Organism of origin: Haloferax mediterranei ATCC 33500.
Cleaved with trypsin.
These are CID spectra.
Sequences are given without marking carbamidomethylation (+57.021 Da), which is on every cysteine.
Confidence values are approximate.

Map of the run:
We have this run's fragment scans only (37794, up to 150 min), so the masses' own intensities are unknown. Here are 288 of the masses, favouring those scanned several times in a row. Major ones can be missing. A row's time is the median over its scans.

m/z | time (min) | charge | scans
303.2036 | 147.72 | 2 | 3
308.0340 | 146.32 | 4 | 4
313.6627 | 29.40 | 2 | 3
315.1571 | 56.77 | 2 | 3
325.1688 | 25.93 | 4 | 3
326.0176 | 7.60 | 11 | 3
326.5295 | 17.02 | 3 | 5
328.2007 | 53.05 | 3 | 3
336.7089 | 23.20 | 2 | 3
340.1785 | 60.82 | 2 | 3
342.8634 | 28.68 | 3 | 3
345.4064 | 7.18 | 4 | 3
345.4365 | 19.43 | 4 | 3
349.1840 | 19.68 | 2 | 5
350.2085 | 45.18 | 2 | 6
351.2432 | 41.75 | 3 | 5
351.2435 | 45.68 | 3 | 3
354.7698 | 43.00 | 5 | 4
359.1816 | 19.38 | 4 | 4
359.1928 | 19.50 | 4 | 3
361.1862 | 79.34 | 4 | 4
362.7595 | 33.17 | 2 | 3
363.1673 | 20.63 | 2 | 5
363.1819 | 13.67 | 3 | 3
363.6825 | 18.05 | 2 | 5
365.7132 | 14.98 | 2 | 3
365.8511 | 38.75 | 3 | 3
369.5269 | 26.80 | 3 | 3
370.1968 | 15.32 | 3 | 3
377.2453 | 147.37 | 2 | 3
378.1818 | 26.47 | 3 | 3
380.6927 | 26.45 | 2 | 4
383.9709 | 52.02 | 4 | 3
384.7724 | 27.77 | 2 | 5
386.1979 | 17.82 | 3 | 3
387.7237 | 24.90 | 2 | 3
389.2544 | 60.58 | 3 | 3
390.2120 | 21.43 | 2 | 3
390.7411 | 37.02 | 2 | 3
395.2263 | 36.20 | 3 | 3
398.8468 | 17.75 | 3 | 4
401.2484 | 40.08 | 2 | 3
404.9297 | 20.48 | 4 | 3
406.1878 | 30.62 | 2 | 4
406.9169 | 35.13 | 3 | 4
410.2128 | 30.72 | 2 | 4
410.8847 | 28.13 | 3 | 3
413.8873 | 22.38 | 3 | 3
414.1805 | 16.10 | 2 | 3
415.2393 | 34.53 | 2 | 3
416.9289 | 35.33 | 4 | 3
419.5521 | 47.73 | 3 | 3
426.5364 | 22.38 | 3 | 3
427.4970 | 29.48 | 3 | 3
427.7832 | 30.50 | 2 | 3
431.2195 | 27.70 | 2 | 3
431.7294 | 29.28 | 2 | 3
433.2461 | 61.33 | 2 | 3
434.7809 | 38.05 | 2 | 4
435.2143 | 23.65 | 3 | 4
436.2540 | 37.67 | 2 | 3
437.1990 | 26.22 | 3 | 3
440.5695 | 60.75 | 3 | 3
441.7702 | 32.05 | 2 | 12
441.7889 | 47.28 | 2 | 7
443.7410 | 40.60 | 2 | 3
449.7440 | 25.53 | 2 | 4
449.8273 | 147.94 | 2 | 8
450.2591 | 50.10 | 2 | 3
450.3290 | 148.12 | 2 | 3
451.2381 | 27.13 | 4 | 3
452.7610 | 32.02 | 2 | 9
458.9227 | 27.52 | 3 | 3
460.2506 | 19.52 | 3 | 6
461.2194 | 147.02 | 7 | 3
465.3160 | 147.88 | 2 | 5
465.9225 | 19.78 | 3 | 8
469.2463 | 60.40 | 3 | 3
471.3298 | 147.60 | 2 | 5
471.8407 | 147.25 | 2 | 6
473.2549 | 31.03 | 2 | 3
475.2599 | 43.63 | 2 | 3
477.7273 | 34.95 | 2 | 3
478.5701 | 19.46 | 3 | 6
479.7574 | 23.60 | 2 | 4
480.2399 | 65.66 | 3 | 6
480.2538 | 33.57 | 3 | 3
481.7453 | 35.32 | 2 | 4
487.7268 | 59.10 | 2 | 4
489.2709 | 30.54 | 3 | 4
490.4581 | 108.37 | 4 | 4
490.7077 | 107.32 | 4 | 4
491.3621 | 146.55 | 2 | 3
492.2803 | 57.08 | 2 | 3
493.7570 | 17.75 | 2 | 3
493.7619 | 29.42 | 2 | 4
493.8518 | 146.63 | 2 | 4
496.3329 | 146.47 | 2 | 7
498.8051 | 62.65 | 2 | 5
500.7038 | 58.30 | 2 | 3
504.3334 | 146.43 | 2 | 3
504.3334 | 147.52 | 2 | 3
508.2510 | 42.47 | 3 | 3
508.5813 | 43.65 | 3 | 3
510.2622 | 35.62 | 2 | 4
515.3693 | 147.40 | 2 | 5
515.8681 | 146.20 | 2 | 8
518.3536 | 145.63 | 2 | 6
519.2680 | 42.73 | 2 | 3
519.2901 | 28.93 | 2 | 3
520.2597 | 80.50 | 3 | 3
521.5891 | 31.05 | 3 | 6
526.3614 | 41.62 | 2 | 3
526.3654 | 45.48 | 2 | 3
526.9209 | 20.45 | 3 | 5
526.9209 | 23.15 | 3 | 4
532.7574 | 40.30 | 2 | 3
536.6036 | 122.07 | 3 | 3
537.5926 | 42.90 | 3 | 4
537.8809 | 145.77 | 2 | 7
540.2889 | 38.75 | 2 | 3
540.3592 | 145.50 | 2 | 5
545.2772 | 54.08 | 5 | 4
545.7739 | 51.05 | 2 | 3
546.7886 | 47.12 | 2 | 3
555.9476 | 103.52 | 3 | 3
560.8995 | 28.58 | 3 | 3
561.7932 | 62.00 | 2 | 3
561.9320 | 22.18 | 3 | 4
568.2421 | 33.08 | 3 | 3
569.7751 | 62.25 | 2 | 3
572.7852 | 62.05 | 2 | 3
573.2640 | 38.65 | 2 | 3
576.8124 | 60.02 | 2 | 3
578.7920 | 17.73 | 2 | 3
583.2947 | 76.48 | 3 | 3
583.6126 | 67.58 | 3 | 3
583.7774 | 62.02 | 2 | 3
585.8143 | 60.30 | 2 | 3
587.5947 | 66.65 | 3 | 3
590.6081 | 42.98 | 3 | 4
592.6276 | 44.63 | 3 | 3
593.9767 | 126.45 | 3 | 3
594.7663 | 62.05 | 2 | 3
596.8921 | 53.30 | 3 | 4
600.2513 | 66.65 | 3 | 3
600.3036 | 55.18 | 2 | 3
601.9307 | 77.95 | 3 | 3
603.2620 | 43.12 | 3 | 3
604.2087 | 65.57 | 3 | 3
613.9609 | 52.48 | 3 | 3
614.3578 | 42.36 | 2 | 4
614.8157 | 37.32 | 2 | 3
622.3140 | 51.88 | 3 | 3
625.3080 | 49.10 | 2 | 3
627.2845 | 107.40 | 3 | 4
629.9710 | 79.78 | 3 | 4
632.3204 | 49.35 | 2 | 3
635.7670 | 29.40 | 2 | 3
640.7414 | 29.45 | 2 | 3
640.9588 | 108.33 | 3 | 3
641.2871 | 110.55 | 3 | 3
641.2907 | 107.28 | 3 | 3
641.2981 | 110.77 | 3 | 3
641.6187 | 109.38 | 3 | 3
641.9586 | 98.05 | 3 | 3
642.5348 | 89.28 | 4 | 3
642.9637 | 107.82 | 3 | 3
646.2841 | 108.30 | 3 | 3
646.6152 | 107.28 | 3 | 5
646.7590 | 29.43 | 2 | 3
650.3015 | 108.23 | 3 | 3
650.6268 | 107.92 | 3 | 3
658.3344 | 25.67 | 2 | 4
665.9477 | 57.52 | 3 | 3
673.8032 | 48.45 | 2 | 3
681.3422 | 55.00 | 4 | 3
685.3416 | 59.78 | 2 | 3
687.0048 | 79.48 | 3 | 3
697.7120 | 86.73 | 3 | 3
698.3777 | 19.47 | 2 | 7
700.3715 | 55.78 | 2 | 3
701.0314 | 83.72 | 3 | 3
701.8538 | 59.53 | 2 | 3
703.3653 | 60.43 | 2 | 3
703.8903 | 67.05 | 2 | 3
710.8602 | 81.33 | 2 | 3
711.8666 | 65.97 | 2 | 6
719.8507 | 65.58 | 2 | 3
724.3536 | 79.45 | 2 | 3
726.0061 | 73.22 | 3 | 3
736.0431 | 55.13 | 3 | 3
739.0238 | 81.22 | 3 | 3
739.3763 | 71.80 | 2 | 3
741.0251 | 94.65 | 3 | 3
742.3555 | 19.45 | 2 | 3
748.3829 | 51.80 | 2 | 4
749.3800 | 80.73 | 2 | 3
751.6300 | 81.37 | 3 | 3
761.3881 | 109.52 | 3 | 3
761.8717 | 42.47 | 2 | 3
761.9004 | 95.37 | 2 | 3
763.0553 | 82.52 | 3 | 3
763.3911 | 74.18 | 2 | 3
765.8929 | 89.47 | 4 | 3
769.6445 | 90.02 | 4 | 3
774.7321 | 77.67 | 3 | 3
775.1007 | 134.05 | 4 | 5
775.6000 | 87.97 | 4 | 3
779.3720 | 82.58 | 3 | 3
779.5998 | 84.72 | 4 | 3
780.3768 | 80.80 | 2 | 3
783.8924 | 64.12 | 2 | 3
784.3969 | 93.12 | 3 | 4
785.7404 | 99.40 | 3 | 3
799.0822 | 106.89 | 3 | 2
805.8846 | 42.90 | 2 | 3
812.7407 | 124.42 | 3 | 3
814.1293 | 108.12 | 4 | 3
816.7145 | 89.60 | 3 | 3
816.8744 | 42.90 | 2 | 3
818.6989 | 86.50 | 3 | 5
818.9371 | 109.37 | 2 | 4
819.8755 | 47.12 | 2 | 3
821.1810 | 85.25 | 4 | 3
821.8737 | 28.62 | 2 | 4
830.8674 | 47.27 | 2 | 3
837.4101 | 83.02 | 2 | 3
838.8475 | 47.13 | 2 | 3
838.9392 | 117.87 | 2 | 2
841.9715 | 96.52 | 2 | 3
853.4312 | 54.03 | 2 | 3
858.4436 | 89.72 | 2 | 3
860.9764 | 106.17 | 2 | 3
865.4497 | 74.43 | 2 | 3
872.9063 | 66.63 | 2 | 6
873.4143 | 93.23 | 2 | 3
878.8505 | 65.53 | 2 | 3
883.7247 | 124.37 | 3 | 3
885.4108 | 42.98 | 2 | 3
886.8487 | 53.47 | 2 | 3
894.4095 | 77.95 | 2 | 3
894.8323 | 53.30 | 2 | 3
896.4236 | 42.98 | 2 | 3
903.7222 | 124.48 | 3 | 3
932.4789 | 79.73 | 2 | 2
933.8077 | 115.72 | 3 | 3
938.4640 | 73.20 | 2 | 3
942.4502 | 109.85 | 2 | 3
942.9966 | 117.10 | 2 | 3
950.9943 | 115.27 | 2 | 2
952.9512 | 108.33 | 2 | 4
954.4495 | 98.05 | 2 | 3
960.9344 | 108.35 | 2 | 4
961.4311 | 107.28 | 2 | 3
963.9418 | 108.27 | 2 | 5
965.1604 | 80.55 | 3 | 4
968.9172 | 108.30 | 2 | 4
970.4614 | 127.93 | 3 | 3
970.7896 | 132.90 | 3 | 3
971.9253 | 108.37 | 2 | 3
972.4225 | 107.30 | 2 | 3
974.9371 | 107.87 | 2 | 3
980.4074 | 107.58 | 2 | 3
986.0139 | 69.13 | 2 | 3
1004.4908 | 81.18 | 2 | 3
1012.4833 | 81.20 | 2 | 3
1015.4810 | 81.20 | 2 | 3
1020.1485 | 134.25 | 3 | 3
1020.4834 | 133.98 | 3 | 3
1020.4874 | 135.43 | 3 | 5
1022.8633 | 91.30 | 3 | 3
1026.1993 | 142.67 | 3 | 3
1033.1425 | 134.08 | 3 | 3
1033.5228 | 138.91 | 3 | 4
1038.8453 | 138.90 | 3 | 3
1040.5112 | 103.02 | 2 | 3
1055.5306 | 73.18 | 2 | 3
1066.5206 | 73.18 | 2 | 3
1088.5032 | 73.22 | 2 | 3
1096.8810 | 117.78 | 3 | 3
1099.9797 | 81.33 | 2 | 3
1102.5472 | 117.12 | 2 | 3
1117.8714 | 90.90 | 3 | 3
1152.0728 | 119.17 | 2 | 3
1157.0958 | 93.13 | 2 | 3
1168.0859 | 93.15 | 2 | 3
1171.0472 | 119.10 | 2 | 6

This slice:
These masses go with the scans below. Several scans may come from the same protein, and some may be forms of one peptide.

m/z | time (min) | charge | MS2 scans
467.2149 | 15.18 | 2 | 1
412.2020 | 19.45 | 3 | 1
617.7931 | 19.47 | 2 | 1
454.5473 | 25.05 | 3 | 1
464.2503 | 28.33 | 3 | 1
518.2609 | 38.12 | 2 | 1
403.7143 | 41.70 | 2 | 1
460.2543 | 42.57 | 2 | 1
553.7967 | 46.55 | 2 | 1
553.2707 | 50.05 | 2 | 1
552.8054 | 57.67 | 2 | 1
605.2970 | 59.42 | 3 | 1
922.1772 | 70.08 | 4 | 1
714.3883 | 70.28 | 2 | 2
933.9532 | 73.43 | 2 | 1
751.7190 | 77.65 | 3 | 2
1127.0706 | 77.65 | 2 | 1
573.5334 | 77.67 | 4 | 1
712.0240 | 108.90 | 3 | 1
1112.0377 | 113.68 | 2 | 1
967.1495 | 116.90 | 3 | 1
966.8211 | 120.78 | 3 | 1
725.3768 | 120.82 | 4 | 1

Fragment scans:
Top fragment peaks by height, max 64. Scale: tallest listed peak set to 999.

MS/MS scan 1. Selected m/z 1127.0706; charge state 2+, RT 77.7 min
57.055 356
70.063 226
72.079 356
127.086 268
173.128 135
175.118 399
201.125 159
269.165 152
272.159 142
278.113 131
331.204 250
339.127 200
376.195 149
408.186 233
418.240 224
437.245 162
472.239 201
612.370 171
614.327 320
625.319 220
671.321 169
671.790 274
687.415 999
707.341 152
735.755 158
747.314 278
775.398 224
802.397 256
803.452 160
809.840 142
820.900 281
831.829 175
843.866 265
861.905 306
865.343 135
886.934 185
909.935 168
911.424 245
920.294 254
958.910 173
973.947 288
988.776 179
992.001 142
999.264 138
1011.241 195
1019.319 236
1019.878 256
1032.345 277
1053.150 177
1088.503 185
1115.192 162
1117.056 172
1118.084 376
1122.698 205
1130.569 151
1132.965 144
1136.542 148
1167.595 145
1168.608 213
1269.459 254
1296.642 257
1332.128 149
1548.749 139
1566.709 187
Fragment annotation: y1 +R at 175.118; y3 +GV at 331.204; y4 +S at 418.240; y7 +GVI at 687.415; y11 at 1167.595; y12 +E at 1296.642; b2 +TV at 201.125; b3 +A at 272.159; b14 at 1566.709; b16^2 +GV at 861.905; y6-H2O at 612.370; b17-NH3^2 at 909.935; a2 at 173.128; p-H2O^2 at 1118.084; immonium V at 72.079
Candidate sequences:
  TVALNDTLEEHDIDGVISGVR | strong, 90%
Source protein: Nodulation protein (cysH, I3R3J2)

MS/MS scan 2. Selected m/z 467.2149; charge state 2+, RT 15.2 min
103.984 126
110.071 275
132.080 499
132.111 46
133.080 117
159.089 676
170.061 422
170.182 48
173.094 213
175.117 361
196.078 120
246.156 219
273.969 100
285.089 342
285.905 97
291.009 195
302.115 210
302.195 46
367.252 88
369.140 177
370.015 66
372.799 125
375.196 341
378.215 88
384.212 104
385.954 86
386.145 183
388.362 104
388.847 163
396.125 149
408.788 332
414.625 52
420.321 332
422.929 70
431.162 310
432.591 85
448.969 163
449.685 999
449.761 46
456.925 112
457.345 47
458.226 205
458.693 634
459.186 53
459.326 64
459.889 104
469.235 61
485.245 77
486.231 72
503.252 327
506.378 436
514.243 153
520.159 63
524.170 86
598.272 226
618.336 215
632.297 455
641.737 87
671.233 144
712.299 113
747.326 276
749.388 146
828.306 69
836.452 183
Fragment annotation: y1 +R at 175.117; y2 +A at 246.156; y3 +E at 375.196; y4 +Q at 503.252; y5 +E at 632.297; y6 +D at 747.326; b2 +WD at 302.115; b3 +E at 431.162; y4-H2O at 485.245; y4-NH3 at 486.231; b5-NH3 at 671.233; p-NH3^2 at 458.693; immonium W at 159.089
Candidate sequences:
  WDEQEAR | strong, 90%
Source protein: Nodulation protein (cysH, I3R3J2)

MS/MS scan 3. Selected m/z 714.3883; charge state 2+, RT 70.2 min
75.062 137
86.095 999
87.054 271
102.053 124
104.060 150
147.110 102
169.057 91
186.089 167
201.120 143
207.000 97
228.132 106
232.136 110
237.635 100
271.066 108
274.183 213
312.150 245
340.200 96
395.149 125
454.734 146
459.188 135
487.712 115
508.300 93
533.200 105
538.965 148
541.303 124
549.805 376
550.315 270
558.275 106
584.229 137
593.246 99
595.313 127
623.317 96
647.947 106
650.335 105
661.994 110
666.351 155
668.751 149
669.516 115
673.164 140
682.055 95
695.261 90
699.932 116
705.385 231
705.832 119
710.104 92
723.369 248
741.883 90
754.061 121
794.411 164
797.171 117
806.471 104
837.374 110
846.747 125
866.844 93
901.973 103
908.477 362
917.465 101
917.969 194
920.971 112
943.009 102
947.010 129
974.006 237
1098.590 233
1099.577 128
Fragment annotation: y1 +K at 147.110; y10 at 1098.590; y10^2 at 549.805; b2 +LS at 201.120; y10-NH3^2 at 541.303; b3-H2O at 312.150; p-H2O^2 at 705.385; immonium L/I at 86.095
Candidate sequences:
  LSEPADAEELLIK | strong, 90%
Source protein: Replication factor A (rpaA, I3R1A8)

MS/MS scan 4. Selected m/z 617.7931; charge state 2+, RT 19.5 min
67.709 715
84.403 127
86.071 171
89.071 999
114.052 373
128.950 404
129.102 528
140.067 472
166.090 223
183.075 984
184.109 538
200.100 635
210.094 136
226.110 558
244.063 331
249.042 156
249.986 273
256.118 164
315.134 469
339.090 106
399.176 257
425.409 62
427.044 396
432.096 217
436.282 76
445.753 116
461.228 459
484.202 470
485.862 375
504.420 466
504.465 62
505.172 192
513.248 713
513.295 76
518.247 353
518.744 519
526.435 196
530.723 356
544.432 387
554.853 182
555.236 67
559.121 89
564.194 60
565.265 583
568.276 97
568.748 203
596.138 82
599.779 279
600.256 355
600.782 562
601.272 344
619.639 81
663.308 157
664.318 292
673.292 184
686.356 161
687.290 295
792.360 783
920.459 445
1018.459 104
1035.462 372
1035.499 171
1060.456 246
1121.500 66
Fragment annotation: y5 at 663.308; y6 +E at 792.360; y7 +K at 920.459; y8 +D at 1035.462; y8^2 at 518.247; b2 +AQ at 200.100; b3 +D at 315.134; b6 +KED at 687.290; b9 +LME at 1060.456; b9^2 at 530.723; y8-NH3 at 1018.459; b2-NH3 at 183.075; b5-NH3 at 555.236
Candidate sequences:
  AQDKEDLMER | very strong, 99%
Source protein: Nodulation protein (cysH, I3R3J2)

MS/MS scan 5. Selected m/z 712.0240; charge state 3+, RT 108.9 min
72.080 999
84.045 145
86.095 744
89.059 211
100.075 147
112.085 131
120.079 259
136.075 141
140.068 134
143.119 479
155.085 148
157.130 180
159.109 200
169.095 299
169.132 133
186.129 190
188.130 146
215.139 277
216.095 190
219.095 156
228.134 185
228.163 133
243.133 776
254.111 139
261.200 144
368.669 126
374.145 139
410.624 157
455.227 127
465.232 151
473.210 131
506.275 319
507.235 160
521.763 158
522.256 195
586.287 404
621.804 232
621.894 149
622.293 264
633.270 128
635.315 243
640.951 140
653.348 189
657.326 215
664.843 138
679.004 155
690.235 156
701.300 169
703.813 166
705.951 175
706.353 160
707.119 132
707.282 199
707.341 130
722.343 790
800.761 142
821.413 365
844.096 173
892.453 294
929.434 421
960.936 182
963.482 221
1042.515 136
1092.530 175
Fragment annotation: y4 at 506.275; y5 +E at 635.315; y6 +S at 722.343; y7 +V at 821.413; y8 +A at 892.453; y9 +A at 963.482; y10 +E at 1092.530; b3 +NMQ at 374.145; b4 +V at 473.210; b5 +I at 586.287; b8 +DEV at 929.434; b9 +L at 1042.515; p-NH3^3 at 706.353; immonium V at 72.080; immonium E-H2O at 84.045; immonium L/I at 86.095; immonium R-NH3 at 112.085; immonium Y at 136.075
Candidate sequences:
  NMQVIDEVLEAAVSEPAYR | very strong, 99%
Source protein: GTP cyclohydrolase MptA (mptA, I3R734)

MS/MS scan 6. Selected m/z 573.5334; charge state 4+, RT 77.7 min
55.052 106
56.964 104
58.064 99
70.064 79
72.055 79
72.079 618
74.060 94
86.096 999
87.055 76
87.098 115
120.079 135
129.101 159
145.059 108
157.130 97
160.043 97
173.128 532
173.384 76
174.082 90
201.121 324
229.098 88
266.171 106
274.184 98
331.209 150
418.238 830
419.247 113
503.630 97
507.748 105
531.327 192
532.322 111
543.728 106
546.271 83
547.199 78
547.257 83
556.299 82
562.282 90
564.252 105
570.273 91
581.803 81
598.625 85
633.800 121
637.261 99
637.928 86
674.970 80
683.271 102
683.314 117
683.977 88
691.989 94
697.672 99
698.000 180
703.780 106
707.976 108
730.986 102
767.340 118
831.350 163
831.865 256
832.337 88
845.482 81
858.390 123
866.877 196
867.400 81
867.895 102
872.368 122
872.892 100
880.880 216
Fragment annotation: y2 +VR at 274.184; y3 +G at 331.209; y4 +S at 418.238; y5 +I at 531.327; y5^2 at 266.171; y19^3 at 697.672; b2 +TV at 201.121; b15^2 at 831.350; b16^2 +V at 880.880; b16-NH3^2 at 872.368; a1 at 74.060; a2 at 173.128; int. SG at 145.059; immonium V at 72.079; immonium L/I at 86.096; immonium N at 87.055; immonium L/I isotope at 87.098
Candidate sequences:
  TVALNDTLEEHDIDGVISGVR + a potassium ion in place of a proton (+37.956 Da) (site open) | weak, 40%
Source protein: Nodulation protein (cysH, I3R3J2), if the peptide is right

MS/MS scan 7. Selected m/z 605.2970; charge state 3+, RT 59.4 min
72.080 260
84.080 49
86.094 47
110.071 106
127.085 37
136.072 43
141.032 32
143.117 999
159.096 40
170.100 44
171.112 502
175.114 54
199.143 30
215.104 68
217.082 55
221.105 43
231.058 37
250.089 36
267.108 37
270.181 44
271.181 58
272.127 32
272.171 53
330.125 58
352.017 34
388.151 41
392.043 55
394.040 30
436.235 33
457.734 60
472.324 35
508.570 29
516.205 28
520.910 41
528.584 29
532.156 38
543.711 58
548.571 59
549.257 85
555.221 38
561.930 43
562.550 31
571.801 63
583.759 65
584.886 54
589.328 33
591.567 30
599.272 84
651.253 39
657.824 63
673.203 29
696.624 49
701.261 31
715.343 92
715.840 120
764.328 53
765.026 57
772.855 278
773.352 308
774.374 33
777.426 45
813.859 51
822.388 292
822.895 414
Fragment annotation: y3 +FNR at 436.235; y6 +EVI at 777.426; y9^2 +EVH at 571.801; y11^2 +GD at 657.824; y12^2 +D at 715.343; y13^2 +D at 772.855; y14^2 +V at 822.388; b2 +AV at 171.112; b3 +V at 270.181; b11^2 at 583.759; y13-NH3^2 at 764.328; y14-NH3^2 at 813.859; a2 at 143.117; int. VV at 199.143; int. VD at 215.104; int. HE at 267.108; immonium V at 72.080; immonium L/I at 86.094; immonium H at 110.071; y12^2 isotope at 715.840; y13^2 isotope at 773.352; y14^2 isotope at 822.895
Candidate sequences:
  AVVDDGDEVHEVIFNR | very strong, 99%
Source protein: Replication factor A (rpaA, I3R1A8)

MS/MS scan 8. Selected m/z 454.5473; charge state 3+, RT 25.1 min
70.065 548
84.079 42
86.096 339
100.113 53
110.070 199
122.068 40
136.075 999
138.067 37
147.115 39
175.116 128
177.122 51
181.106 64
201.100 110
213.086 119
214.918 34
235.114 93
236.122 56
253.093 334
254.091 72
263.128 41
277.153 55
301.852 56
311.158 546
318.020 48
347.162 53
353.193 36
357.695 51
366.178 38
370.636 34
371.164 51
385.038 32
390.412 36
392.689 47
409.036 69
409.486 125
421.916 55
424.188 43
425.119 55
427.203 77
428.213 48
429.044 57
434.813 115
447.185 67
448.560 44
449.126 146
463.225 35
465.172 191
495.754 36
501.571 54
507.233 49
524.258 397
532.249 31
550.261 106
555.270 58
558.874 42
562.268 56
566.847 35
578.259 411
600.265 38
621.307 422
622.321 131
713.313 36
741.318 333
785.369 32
Fragment annotation: y1 +R at 175.116; y3 +HD at 427.203; y4 +P at 524.258; y5 +P at 621.307; y5^2 at 311.158; y6^2 +Y at 392.689; y9^2 +PDI at 555.270; b2 +HD at 253.093; b4 +PD at 465.172; b5 +I at 578.259; b6 +Y at 741.318; b6^2 at 371.164; y4-NH3 at 507.233; a5 at 550.261; int. DP at 213.086; int. IY at 277.153; immonium P at 70.065; immonium L/I at 86.096; immonium H at 110.070; immonium Y at 136.075
Candidate sequences:
  HDPDIYPPHDR | very strong, 99%
Source protein: Nodulation protein (cysH, I3R3J2)

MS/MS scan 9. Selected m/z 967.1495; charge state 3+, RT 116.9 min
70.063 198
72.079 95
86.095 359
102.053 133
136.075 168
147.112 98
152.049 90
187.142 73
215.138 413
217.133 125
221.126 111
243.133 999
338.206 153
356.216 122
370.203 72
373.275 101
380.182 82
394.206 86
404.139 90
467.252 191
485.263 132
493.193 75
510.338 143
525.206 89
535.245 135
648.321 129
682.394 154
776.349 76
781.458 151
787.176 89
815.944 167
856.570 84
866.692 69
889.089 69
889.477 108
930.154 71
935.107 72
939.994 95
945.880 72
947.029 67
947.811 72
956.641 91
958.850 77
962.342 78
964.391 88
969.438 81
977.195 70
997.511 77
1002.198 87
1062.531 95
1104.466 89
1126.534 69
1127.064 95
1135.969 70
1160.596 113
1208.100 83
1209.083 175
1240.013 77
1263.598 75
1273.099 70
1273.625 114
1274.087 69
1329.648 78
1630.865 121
Fragment annotation: y1 +K at 147.112; y3 +LL at 373.275; y3^2 at 187.142; y4 +H at 510.338; y6 +GN(deam) at 682.394; y7 +V at 781.458; y10 +DTY at 1160.596; y14 at 1630.865; y14^2 at 815.944; y15^2 +F at 889.477; y16^2 +T at 939.994; y17^2 +D at 997.511; y20^2 +YEE at 1208.100; b2 +EI at 243.133; b3 +L at 356.216; b4 +E at 485.263; b5 +Y at 648.321; y21-H2O^2 at 1263.598; b3-H2O at 338.206; b4-H2O at 467.252; b9-H2O at 1104.466; a2 at 215.138; int. EDTF at 493.193; immonium P at 70.063; immonium V at 72.079; immonium L/I at 86.095; immonium Y at 136.075
Candidate sequences:
  EILEYEEDTFPFLLDTYVGN(deam)HLLK | very strong, 98%
Source protein: Nodulation protein (cysH, I3R3J2)

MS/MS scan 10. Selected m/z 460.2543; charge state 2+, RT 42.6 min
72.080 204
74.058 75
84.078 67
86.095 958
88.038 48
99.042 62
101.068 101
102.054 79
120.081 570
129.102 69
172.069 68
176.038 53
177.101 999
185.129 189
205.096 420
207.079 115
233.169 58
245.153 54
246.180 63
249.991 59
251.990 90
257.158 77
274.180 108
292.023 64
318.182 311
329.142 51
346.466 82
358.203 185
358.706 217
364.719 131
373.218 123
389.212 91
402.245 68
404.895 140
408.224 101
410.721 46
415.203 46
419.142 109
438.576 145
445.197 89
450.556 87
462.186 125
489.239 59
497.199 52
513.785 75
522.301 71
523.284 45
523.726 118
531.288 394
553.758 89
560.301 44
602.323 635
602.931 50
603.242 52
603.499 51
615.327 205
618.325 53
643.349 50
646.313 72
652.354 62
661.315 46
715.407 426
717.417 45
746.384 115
Fragment annotation: y3 +QVR at 402.245; y4 +E at 531.288; y5 +A at 602.323; y6 +L at 715.407; y6^2 at 358.203; b2 +GF at 205.096; b3 +L at 318.182; b4 +A at 389.212; b6 +EQ at 646.313; y2-NH3 at 257.158; a2 at 177.101; a6 at 618.325; int. LA at 185.129; int. AEQ at 329.142; immonium V at 72.080; immonium L/I at 86.095; immonium E at 102.054; immonium F at 120.081
Candidate sequences:
  GFLAEQVR | very strong, 99%
Source protein: CPBP family intramembrane metalloprotease (BM92_11200, M0IWD5)

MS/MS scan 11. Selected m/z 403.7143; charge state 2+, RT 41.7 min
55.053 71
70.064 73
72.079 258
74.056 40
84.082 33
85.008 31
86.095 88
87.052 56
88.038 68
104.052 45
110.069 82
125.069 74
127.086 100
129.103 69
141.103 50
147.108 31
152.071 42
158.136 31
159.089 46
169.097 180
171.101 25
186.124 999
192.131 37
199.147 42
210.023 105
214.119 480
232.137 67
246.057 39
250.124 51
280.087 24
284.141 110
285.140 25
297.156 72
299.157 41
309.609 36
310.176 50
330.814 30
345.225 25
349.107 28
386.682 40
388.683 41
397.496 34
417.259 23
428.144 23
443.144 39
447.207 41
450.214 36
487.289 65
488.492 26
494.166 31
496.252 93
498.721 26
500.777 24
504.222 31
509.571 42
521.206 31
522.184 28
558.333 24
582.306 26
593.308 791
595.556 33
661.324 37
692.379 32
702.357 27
Fragment annotation: none
Candidate sequences: unknown

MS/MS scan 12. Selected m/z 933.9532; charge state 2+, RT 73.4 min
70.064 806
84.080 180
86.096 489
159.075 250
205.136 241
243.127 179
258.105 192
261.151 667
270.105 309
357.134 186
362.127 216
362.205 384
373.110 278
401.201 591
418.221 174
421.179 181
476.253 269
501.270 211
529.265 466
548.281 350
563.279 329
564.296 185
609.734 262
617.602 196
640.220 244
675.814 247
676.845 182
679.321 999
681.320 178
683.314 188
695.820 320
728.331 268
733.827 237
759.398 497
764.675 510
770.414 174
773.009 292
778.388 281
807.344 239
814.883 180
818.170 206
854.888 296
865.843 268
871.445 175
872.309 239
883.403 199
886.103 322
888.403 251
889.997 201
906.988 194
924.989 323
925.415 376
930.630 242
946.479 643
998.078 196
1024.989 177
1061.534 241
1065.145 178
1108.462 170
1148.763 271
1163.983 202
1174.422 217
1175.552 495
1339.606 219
Fragment annotation: y3 +GGK at 261.151; y4 +T at 362.205; y5 +W at 548.281; y6 +M at 679.321; y7 +V at 778.388; y9 +PA at 946.479; y11 +DN at 1175.552; y13^2 +QY at 733.827; y15^2 +LE at 854.888; y16^2 +G at 883.403; b2 +TG at 159.075; b4 +LE at 401.201; b5 +Q at 529.265; b7 +YD at 807.344; p-NH3^2 at 925.415; int. EQ at 258.105; immonium P at 70.064; immonium K-NH3 at 84.080; immonium L/I at 86.096
Candidate sequences:
  TGLEQYDNPAVMWTGGK | strong, 90%
Source protein: Nodulation protein (cysH, I3R3J2)

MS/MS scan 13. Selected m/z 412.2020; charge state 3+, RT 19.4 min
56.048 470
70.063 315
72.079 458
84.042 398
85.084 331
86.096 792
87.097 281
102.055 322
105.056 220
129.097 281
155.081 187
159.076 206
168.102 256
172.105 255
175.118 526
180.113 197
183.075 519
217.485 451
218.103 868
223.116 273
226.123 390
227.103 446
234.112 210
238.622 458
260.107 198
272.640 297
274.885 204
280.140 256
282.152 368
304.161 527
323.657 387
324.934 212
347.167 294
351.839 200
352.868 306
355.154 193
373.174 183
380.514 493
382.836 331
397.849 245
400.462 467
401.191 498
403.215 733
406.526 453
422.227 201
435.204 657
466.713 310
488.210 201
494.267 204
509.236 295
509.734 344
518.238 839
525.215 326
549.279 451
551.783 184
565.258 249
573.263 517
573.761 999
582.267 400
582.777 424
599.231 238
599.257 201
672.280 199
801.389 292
Fragment annotation: y1 +R at 175.118; y2 +E at 304.161; y3 +M at 435.204; y3^2 at 218.103; y8^2 at 518.238; y9^2 +Q at 582.267; y8-H2O^2 at 509.236; y9-H2O^2 at 573.263; b2-NH3 at 183.075; a2 at 172.105; immonium L/I at 86.096; immonium E at 102.055; y8-H2O^2 isotope at 509.734
Candidate sequences:
  AQDKEDLMER | strong, 90%
Source protein: Nodulation protein (cysH, I3R3J2)

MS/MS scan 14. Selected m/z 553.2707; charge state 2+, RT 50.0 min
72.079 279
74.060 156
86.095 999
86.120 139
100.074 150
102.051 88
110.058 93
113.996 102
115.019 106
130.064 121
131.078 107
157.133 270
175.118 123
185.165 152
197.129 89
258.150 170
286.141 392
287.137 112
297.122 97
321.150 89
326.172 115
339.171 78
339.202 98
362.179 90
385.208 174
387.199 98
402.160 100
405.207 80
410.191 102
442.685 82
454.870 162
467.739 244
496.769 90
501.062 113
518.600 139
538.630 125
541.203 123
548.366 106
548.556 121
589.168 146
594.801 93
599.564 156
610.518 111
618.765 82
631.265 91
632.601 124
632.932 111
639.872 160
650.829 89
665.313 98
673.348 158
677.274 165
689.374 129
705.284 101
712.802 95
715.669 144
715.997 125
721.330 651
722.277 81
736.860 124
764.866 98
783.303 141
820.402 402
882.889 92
Fragment annotation: none
Candidate sequences: no peptide assigned

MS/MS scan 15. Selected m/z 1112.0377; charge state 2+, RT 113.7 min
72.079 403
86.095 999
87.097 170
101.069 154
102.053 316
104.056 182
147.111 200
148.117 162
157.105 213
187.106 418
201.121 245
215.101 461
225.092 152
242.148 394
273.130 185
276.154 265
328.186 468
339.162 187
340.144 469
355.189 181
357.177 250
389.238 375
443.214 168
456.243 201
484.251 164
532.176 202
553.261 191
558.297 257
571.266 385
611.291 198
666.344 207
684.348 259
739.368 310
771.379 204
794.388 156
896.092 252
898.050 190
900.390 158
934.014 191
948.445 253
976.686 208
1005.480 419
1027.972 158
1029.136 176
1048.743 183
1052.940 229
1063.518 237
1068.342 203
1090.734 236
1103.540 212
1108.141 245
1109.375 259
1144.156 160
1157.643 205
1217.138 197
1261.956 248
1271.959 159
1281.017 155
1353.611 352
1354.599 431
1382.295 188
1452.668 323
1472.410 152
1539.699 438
Fragment annotation: y1 +K at 147.111; y2 +E at 276.154; y3 +L at 389.238; y6 +EEF at 794.388; y11 at 1353.611; y12 +V at 1452.668; y13 +S at 1539.699; y16^2 +QDL at 948.445; b2 +DV at 215.101; b3 +L at 328.186; b4 +Q at 456.243; b5 +D at 571.266; b6 +L at 684.348; b7 +S at 771.379; b5-H2O at 553.261; b6-H2O at 666.344; a2 at 187.106; int. LS at 201.121; int. LQ at 242.148; int. LQD at 357.177; immonium V at 72.079; immonium L/I at 86.095; immonium Q at 101.069; immonium E at 102.053; immonium L/I isotope at 87.097
Candidate sequences:
  DVLQDLSVDDDTIEEFLEK | very strong, 99%
Source protein: GTP cyclohydrolase MptA (mptA, I3R734)

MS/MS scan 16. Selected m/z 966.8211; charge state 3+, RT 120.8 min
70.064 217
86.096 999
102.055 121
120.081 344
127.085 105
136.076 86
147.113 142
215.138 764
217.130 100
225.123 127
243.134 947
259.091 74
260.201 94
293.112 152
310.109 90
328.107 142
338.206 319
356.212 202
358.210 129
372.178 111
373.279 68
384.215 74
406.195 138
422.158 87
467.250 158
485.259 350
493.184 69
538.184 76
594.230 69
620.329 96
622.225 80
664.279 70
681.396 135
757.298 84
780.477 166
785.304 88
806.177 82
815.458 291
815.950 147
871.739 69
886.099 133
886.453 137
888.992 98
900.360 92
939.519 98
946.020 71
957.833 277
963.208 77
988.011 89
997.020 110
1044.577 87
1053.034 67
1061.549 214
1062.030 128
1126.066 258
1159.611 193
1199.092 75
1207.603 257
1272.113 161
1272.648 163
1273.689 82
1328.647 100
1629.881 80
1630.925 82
Relative to scan 9, this peptide measures about 0.99 Da lighter. Shared peaks include that scan's b2, b3, b4, y1 and y3. Shifted by that mass, divided by the ion's charge: that scan's y6 to 681.396, y7 to 780.477, y10 to 1159.611, y14 to 1629.881, y14^2 to 815.458.
Fragment annotation: y1 +K at 147.113; y2 +L at 260.201; y3 +L at 373.279; y6 +GNH at 681.396; y7 +V at 780.477; y9 +TY at 1044.577; y10 +D at 1159.611; y14 at 1629.881; y14^2 at 815.458; y15^2 +F at 888.992; y16^2 +T at 939.519; y17^2 +D at 997.020; y18^2 +E at 1061.549; y19^2 +E at 1126.066; y20^2 +Y at 1207.603; y21^2 +E at 1272.113; y22^2 +L at 1328.647; b2 +EI at 243.134; b3 +L at 356.212; b4 +E at 485.259; y17-H2O^2 at 988.011; y18-NH3^2 at 1053.034; y20-NH3^2 at 1199.092; b2-H2O at 225.123; b3-H2O at 338.206; b4-H2O at 467.250; a1 at 102.055; a2 at 215.138; int. EE at 259.091; int. EY at 293.112; int. PFL at 358.210; int. LEY at 406.195; int. EYE at 422.158; immonium P at 70.064; immonium L/I at 86.096; immonium F at 120.081; immonium Y at 136.076
Candidate sequences:
  EILEYEEDTFPFLLDTYVGNHLLK | very strong, 99%
Source protein: Nodulation protein (cysH, I3R3J2)

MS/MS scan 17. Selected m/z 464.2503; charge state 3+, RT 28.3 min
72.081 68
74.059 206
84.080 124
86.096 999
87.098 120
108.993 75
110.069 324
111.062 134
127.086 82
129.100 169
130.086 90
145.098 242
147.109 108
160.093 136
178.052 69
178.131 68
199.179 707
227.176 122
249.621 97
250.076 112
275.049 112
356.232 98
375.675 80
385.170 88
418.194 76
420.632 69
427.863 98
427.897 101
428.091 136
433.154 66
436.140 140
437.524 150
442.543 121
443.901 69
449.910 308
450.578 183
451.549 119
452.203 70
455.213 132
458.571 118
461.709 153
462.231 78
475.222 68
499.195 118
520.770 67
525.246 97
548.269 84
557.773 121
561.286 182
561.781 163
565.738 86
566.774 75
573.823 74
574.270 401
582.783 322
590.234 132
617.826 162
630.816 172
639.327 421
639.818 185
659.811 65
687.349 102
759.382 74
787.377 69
Fragment annotation: none
Candidate sequences: no peptide assigned

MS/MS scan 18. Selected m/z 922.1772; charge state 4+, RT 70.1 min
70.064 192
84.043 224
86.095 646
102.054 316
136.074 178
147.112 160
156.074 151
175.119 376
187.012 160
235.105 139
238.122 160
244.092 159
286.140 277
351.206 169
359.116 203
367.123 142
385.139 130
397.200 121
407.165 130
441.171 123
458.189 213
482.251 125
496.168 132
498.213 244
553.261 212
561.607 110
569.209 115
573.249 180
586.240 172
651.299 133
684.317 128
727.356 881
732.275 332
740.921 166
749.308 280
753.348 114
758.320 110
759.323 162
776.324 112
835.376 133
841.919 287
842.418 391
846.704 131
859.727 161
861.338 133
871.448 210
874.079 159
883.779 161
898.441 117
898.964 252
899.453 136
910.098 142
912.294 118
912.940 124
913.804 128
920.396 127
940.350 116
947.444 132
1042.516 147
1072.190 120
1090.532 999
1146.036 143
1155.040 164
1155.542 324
Fragment annotation: y1 +R at 175.119; y14^2 at 841.919; y14^3 at 561.607; y19^2 at 1090.532; y19^3 at 727.356; y20^2 +E at 1155.040; b2 +NE at 244.092; b3 +D at 359.116; b4 +V at 458.189; b6 +GA at 586.240; b7 +Y at 749.308; y20-H2O^2 at 1146.036; b6-NH3 at 569.209; b7-NH3 at 732.275; int. AY at 235.105; int. N(deam)GL at 286.140; immonium P at 70.064; immonium E-H2O at 84.043; immonium L/I at 86.095; immonium E at 102.054; immonium Y at 136.074; y14^2 isotope at 842.418; y20^2 isotope at 1155.542
Candidate sequences:
  NEDVGAYVDEN(deam)GLEPGDDIPISELSEHNQHHVR | weak, 50%
  NEDVGAYVDENGLEPGDDIPISELSEHNQHHVR picked at isotope +1 | weak, 40%
A deamidated peptide is hard to tell from a heavier isotope of the unmodified one.
Source protein: Nodulation protein (cysH, I3R3J2)

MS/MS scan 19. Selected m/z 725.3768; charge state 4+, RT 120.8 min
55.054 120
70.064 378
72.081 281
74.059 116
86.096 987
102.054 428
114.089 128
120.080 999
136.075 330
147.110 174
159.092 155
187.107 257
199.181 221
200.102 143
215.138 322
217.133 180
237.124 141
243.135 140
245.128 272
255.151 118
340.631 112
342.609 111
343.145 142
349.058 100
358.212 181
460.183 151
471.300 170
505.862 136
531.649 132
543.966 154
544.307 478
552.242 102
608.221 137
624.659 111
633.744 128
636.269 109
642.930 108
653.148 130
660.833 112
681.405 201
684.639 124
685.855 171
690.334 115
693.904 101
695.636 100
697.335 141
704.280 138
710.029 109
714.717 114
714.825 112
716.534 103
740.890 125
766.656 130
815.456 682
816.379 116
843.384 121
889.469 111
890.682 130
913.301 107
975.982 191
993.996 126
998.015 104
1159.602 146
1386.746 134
The same neutral mass as scan 16, in a different charge state and at about the same time. Recurring here: scan 16's b2, y6, y10 and y14^2.
Fragment annotation: y1^2 +K at 74.059; y6 at 681.405; y10 at 1159.602; y14^2 at 815.456; y14^3 at 543.966; b2 +EI at 243.135; a1 at 102.054; a2 at 215.138; int. FP-CO at 217.133; int. FP at 245.128; int. PFL at 358.212; immonium P at 70.064; immonium V at 72.081; immonium L/I at 86.096; immonium F at 120.080; immonium Y at 136.075
Candidate sequences:
  EILEYEEDTFPFLLDTYVGNHLLK | weak, 60%
Source protein: Nodulation protein (cysH, I3R3J2), if the peptide is right

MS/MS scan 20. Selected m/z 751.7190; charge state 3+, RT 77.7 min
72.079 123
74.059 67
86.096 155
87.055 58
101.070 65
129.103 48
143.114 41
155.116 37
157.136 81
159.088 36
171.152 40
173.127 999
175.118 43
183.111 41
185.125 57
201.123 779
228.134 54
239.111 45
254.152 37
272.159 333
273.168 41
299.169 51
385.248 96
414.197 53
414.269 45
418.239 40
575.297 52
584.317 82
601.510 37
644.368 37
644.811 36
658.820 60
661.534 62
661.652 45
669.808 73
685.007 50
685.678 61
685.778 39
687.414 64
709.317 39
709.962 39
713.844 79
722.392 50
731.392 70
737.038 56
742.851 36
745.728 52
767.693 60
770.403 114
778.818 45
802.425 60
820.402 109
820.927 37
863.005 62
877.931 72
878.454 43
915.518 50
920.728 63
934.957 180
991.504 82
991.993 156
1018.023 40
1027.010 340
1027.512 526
The same neutral mass as scan 1, at another charge and at about the same time. Shared peaks include scan 1's b2, b3, y1, y4 and y7.
Fragment annotation: y1 +R at 175.118; y4 +SGV at 418.239; y7 +GVI at 687.414; y9 +ID at 915.518; y11^2 +HD at 584.317; y15^2 at 820.402; y16^2 +D at 877.931; y17^2 +N at 934.957; y18^2 +L at 991.504; y19^2 +A at 1027.010; y19^3 at 685.007; b2 +TV at 201.123; b3 +A at 272.159; b4 +L at 385.248; b12^2 at 669.808; y11-H2O^2 at 575.297; y19-H2O^2 at 1018.023; b2-H2O at 183.111; b3-H2O at 254.152; a1 at 74.059; a2 at 173.127; p-H2O^3 at 745.728; int. LN at 228.134; int. ALN at 299.169; int. ALND at 414.197; immonium V at 72.079; immonium L/I at 86.096; immonium N at 87.055; y19^2 isotope at 1027.512
Candidate sequences:
  TVALNDTLEEHDIDGVISGVR | very strong, 99%
Source protein: Nodulation protein (cysH, I3R3J2)

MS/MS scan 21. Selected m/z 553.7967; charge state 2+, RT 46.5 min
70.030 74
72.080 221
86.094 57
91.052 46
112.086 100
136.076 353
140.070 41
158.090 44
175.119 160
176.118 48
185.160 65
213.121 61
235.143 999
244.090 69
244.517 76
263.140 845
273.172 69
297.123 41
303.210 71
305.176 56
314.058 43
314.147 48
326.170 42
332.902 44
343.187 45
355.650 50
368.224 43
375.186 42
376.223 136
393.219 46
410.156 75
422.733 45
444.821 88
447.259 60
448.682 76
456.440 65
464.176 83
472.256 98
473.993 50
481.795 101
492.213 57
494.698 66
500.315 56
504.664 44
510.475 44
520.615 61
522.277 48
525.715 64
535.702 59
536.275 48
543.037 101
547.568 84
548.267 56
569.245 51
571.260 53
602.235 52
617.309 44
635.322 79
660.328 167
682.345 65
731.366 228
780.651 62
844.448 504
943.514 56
Fragment annotation: y1 +R at 175.119; y5 at 660.328; y6 +A at 731.366; y7 +L at 844.448; y7^2 at 422.733; y8 +V at 943.514; y8^2 at 472.256; b2 +YV at 263.140; b3 +L at 376.223; b4 +A at 447.259; y1-NH3 at 158.090; a2 at 235.143; int. NE at 244.090; immonium V at 72.080; immonium L/I at 86.094; immonium R-NH3 at 112.086; immonium Y at 136.076
Candidate sequences:
  YVLANEIER | very strong, 99%
Source protein: Replication factor A (rpaA, I3R1A8)

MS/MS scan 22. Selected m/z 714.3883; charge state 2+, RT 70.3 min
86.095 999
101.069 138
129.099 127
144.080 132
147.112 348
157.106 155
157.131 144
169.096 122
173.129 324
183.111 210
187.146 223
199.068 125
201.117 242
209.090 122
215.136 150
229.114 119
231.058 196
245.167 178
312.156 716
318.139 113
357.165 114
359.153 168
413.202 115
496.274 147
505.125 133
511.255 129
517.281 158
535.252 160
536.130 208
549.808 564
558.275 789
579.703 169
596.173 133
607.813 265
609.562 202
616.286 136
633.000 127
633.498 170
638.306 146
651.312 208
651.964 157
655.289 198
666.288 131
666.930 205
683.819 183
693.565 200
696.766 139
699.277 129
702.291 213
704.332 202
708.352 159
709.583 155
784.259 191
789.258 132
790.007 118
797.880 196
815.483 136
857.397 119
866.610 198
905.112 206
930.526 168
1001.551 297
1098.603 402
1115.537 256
The same precursor as scan 3 and at about the same time. The peaks in common include scan 3's y1, y10 and y10^2.
Fragment annotation: y1 +K at 147.112; y7 at 815.483; y8 +D at 930.526; y9 +A at 1001.551; y10 +P at 1098.603; y10^2 at 549.808; b2-H2O at 183.111; b3-H2O at 312.156; a2 at 173.129; immonium L/I at 86.095
Candidate sequences:
  LSEPADAEELLIK | strong, 90%
Source protein: Replication factor A (rpaA, I3R1A8)

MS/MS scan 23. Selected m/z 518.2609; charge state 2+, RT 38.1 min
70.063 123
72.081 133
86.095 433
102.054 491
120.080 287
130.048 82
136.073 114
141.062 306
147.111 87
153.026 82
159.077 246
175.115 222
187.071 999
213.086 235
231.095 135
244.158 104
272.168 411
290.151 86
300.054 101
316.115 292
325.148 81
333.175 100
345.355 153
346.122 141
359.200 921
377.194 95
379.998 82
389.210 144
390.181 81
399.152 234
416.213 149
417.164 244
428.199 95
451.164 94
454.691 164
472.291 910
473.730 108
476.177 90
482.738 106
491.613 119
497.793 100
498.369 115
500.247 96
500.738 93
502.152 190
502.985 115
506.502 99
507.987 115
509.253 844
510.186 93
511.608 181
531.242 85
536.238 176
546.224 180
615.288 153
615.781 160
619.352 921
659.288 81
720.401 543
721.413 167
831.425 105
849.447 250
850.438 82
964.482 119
Fragment annotation: y2 +PR at 272.168; y3 +S at 359.200; y4 +I at 472.291; y5 +F at 619.352; y6 +T at 720.401; y7 +E at 849.447; y8 +D at 964.482; y8^2 at 482.738; b2 +AD at 187.071; b3 +E at 316.115; b4 +T at 417.164; y7-H2O at 831.425; y7-H2O^2 at 416.213; y8-H2O^2 at 473.730; b4-H2O at 399.152; b5-H2O at 546.224; a2 at 159.077; p-H2O^2 at 509.253; int. ET-H2O at 213.086; int. ET at 231.095; int. DET at 346.122; immonium P at 70.063; immonium L/I at 86.095; immonium E at 102.054; immonium F at 120.080
Candidate sequences:
  ADETFISPR | very strong, 99%
Source protein: Nodulation protein (cysH, I3R3J2)

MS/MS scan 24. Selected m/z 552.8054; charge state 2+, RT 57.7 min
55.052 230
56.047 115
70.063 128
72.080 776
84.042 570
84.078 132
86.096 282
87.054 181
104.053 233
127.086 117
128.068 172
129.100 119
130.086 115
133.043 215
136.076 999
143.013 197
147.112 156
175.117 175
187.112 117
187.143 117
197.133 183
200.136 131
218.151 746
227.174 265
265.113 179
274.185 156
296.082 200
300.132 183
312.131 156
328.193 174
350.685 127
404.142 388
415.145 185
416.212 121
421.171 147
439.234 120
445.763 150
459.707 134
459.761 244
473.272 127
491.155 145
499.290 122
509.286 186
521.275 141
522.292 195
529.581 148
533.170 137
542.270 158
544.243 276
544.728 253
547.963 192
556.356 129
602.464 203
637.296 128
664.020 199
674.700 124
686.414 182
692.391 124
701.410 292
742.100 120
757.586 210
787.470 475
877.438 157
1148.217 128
Fragment annotation: y1 +R at 175.117; y2 +V at 274.185; y6 at 686.414; y7 +T at 787.470; y8^2 +M at 459.761; b3-H2O at 300.132; immonium V at 72.080; immonium E-H2O at 84.042; immonium L/I at 86.096; immonium M at 104.053
Candidate sequences:
  VSMTAELVVR | very strong, 99%
Source protein: GTP cyclohydrolase MptA (mptA, I3R734)

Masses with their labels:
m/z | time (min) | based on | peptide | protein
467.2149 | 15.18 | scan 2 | WDEQEAR | cysH
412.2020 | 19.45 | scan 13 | AQDKEDLMER | cysH
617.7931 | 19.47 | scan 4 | AQDKEDLMER | cysH
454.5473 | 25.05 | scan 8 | HDPDIYPPHDR | cysH
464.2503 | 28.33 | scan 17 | unlabelled | -
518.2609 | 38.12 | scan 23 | ADETFISPR | cysH
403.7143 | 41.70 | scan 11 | unlabelled | -
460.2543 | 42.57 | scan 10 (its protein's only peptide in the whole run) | GFLAEQVR | CPBP family intramembrane metalloprotease (M0IWD5) (rests on one peptide)
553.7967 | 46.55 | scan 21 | YVLANEIER | rpaA
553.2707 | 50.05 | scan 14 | unlabelled | -
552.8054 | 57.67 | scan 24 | VSMTAELVVR | mptA
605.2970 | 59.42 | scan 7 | AVVDDGDEVHEVIFNR | rpaA
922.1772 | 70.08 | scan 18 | NEDVGAYVDEN(deam)GLEPGDDIPISELSEHNQHHVR (uncertain) | cysH
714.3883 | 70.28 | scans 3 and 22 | LSEPADAEELLIK | rpaA
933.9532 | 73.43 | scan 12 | TGLEQYDNPAVMWTGGK | cysH
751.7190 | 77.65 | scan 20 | TVALNDTLEEHDIDGVISGVR | cysH
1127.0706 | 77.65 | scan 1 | TVALNDTLEEHDIDGVISGVR | cysH
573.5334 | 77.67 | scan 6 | TVALNDTLEEHDIDGVISGVR plus a potassium ion in place of a proton (+37.956 Da), site not determined (only a guess) | cysH, if the peptide is right
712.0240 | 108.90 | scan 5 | NMQVIDEVLEAAVSEPAYR | mptA
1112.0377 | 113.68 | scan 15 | DVLQDLSVDDDTIEEFLEK | mptA
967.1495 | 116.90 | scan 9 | EILEYEEDTFPFLLDTYVGN(deam)HLLK | cysH
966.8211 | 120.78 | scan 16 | EILEYEEDTFPFLLDTYVGNHLLK | cysH
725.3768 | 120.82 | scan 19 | EILEYEEDTFPFLLDTYVGNHLLK (uncertain) | cysH, if the peptide is right

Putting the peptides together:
- Scans 1, 2, 4, 8, 9, 12, 13, 16, 18, 20 and 23: 8 peptides of Nodulation protein (cysH, I3R3J2). These scans cover residues 40-56, 111-215 and 307-316 of its 323 residues. Scans 6 and 19 may belong here too.
- Scans 3, 7, 21 and 22: 3 peptides of Replication factor A (rpaA, I3R1A8). These scans cover residues 221-236 and 286-307 of its 311 residues.
- Scans 5, 15 and 24: 3 peptides of GTP cyclohydrolase MptA (mptA, I3R734). These scans cover residues 65-83, 107-116 and 170-188 of its 308 residues.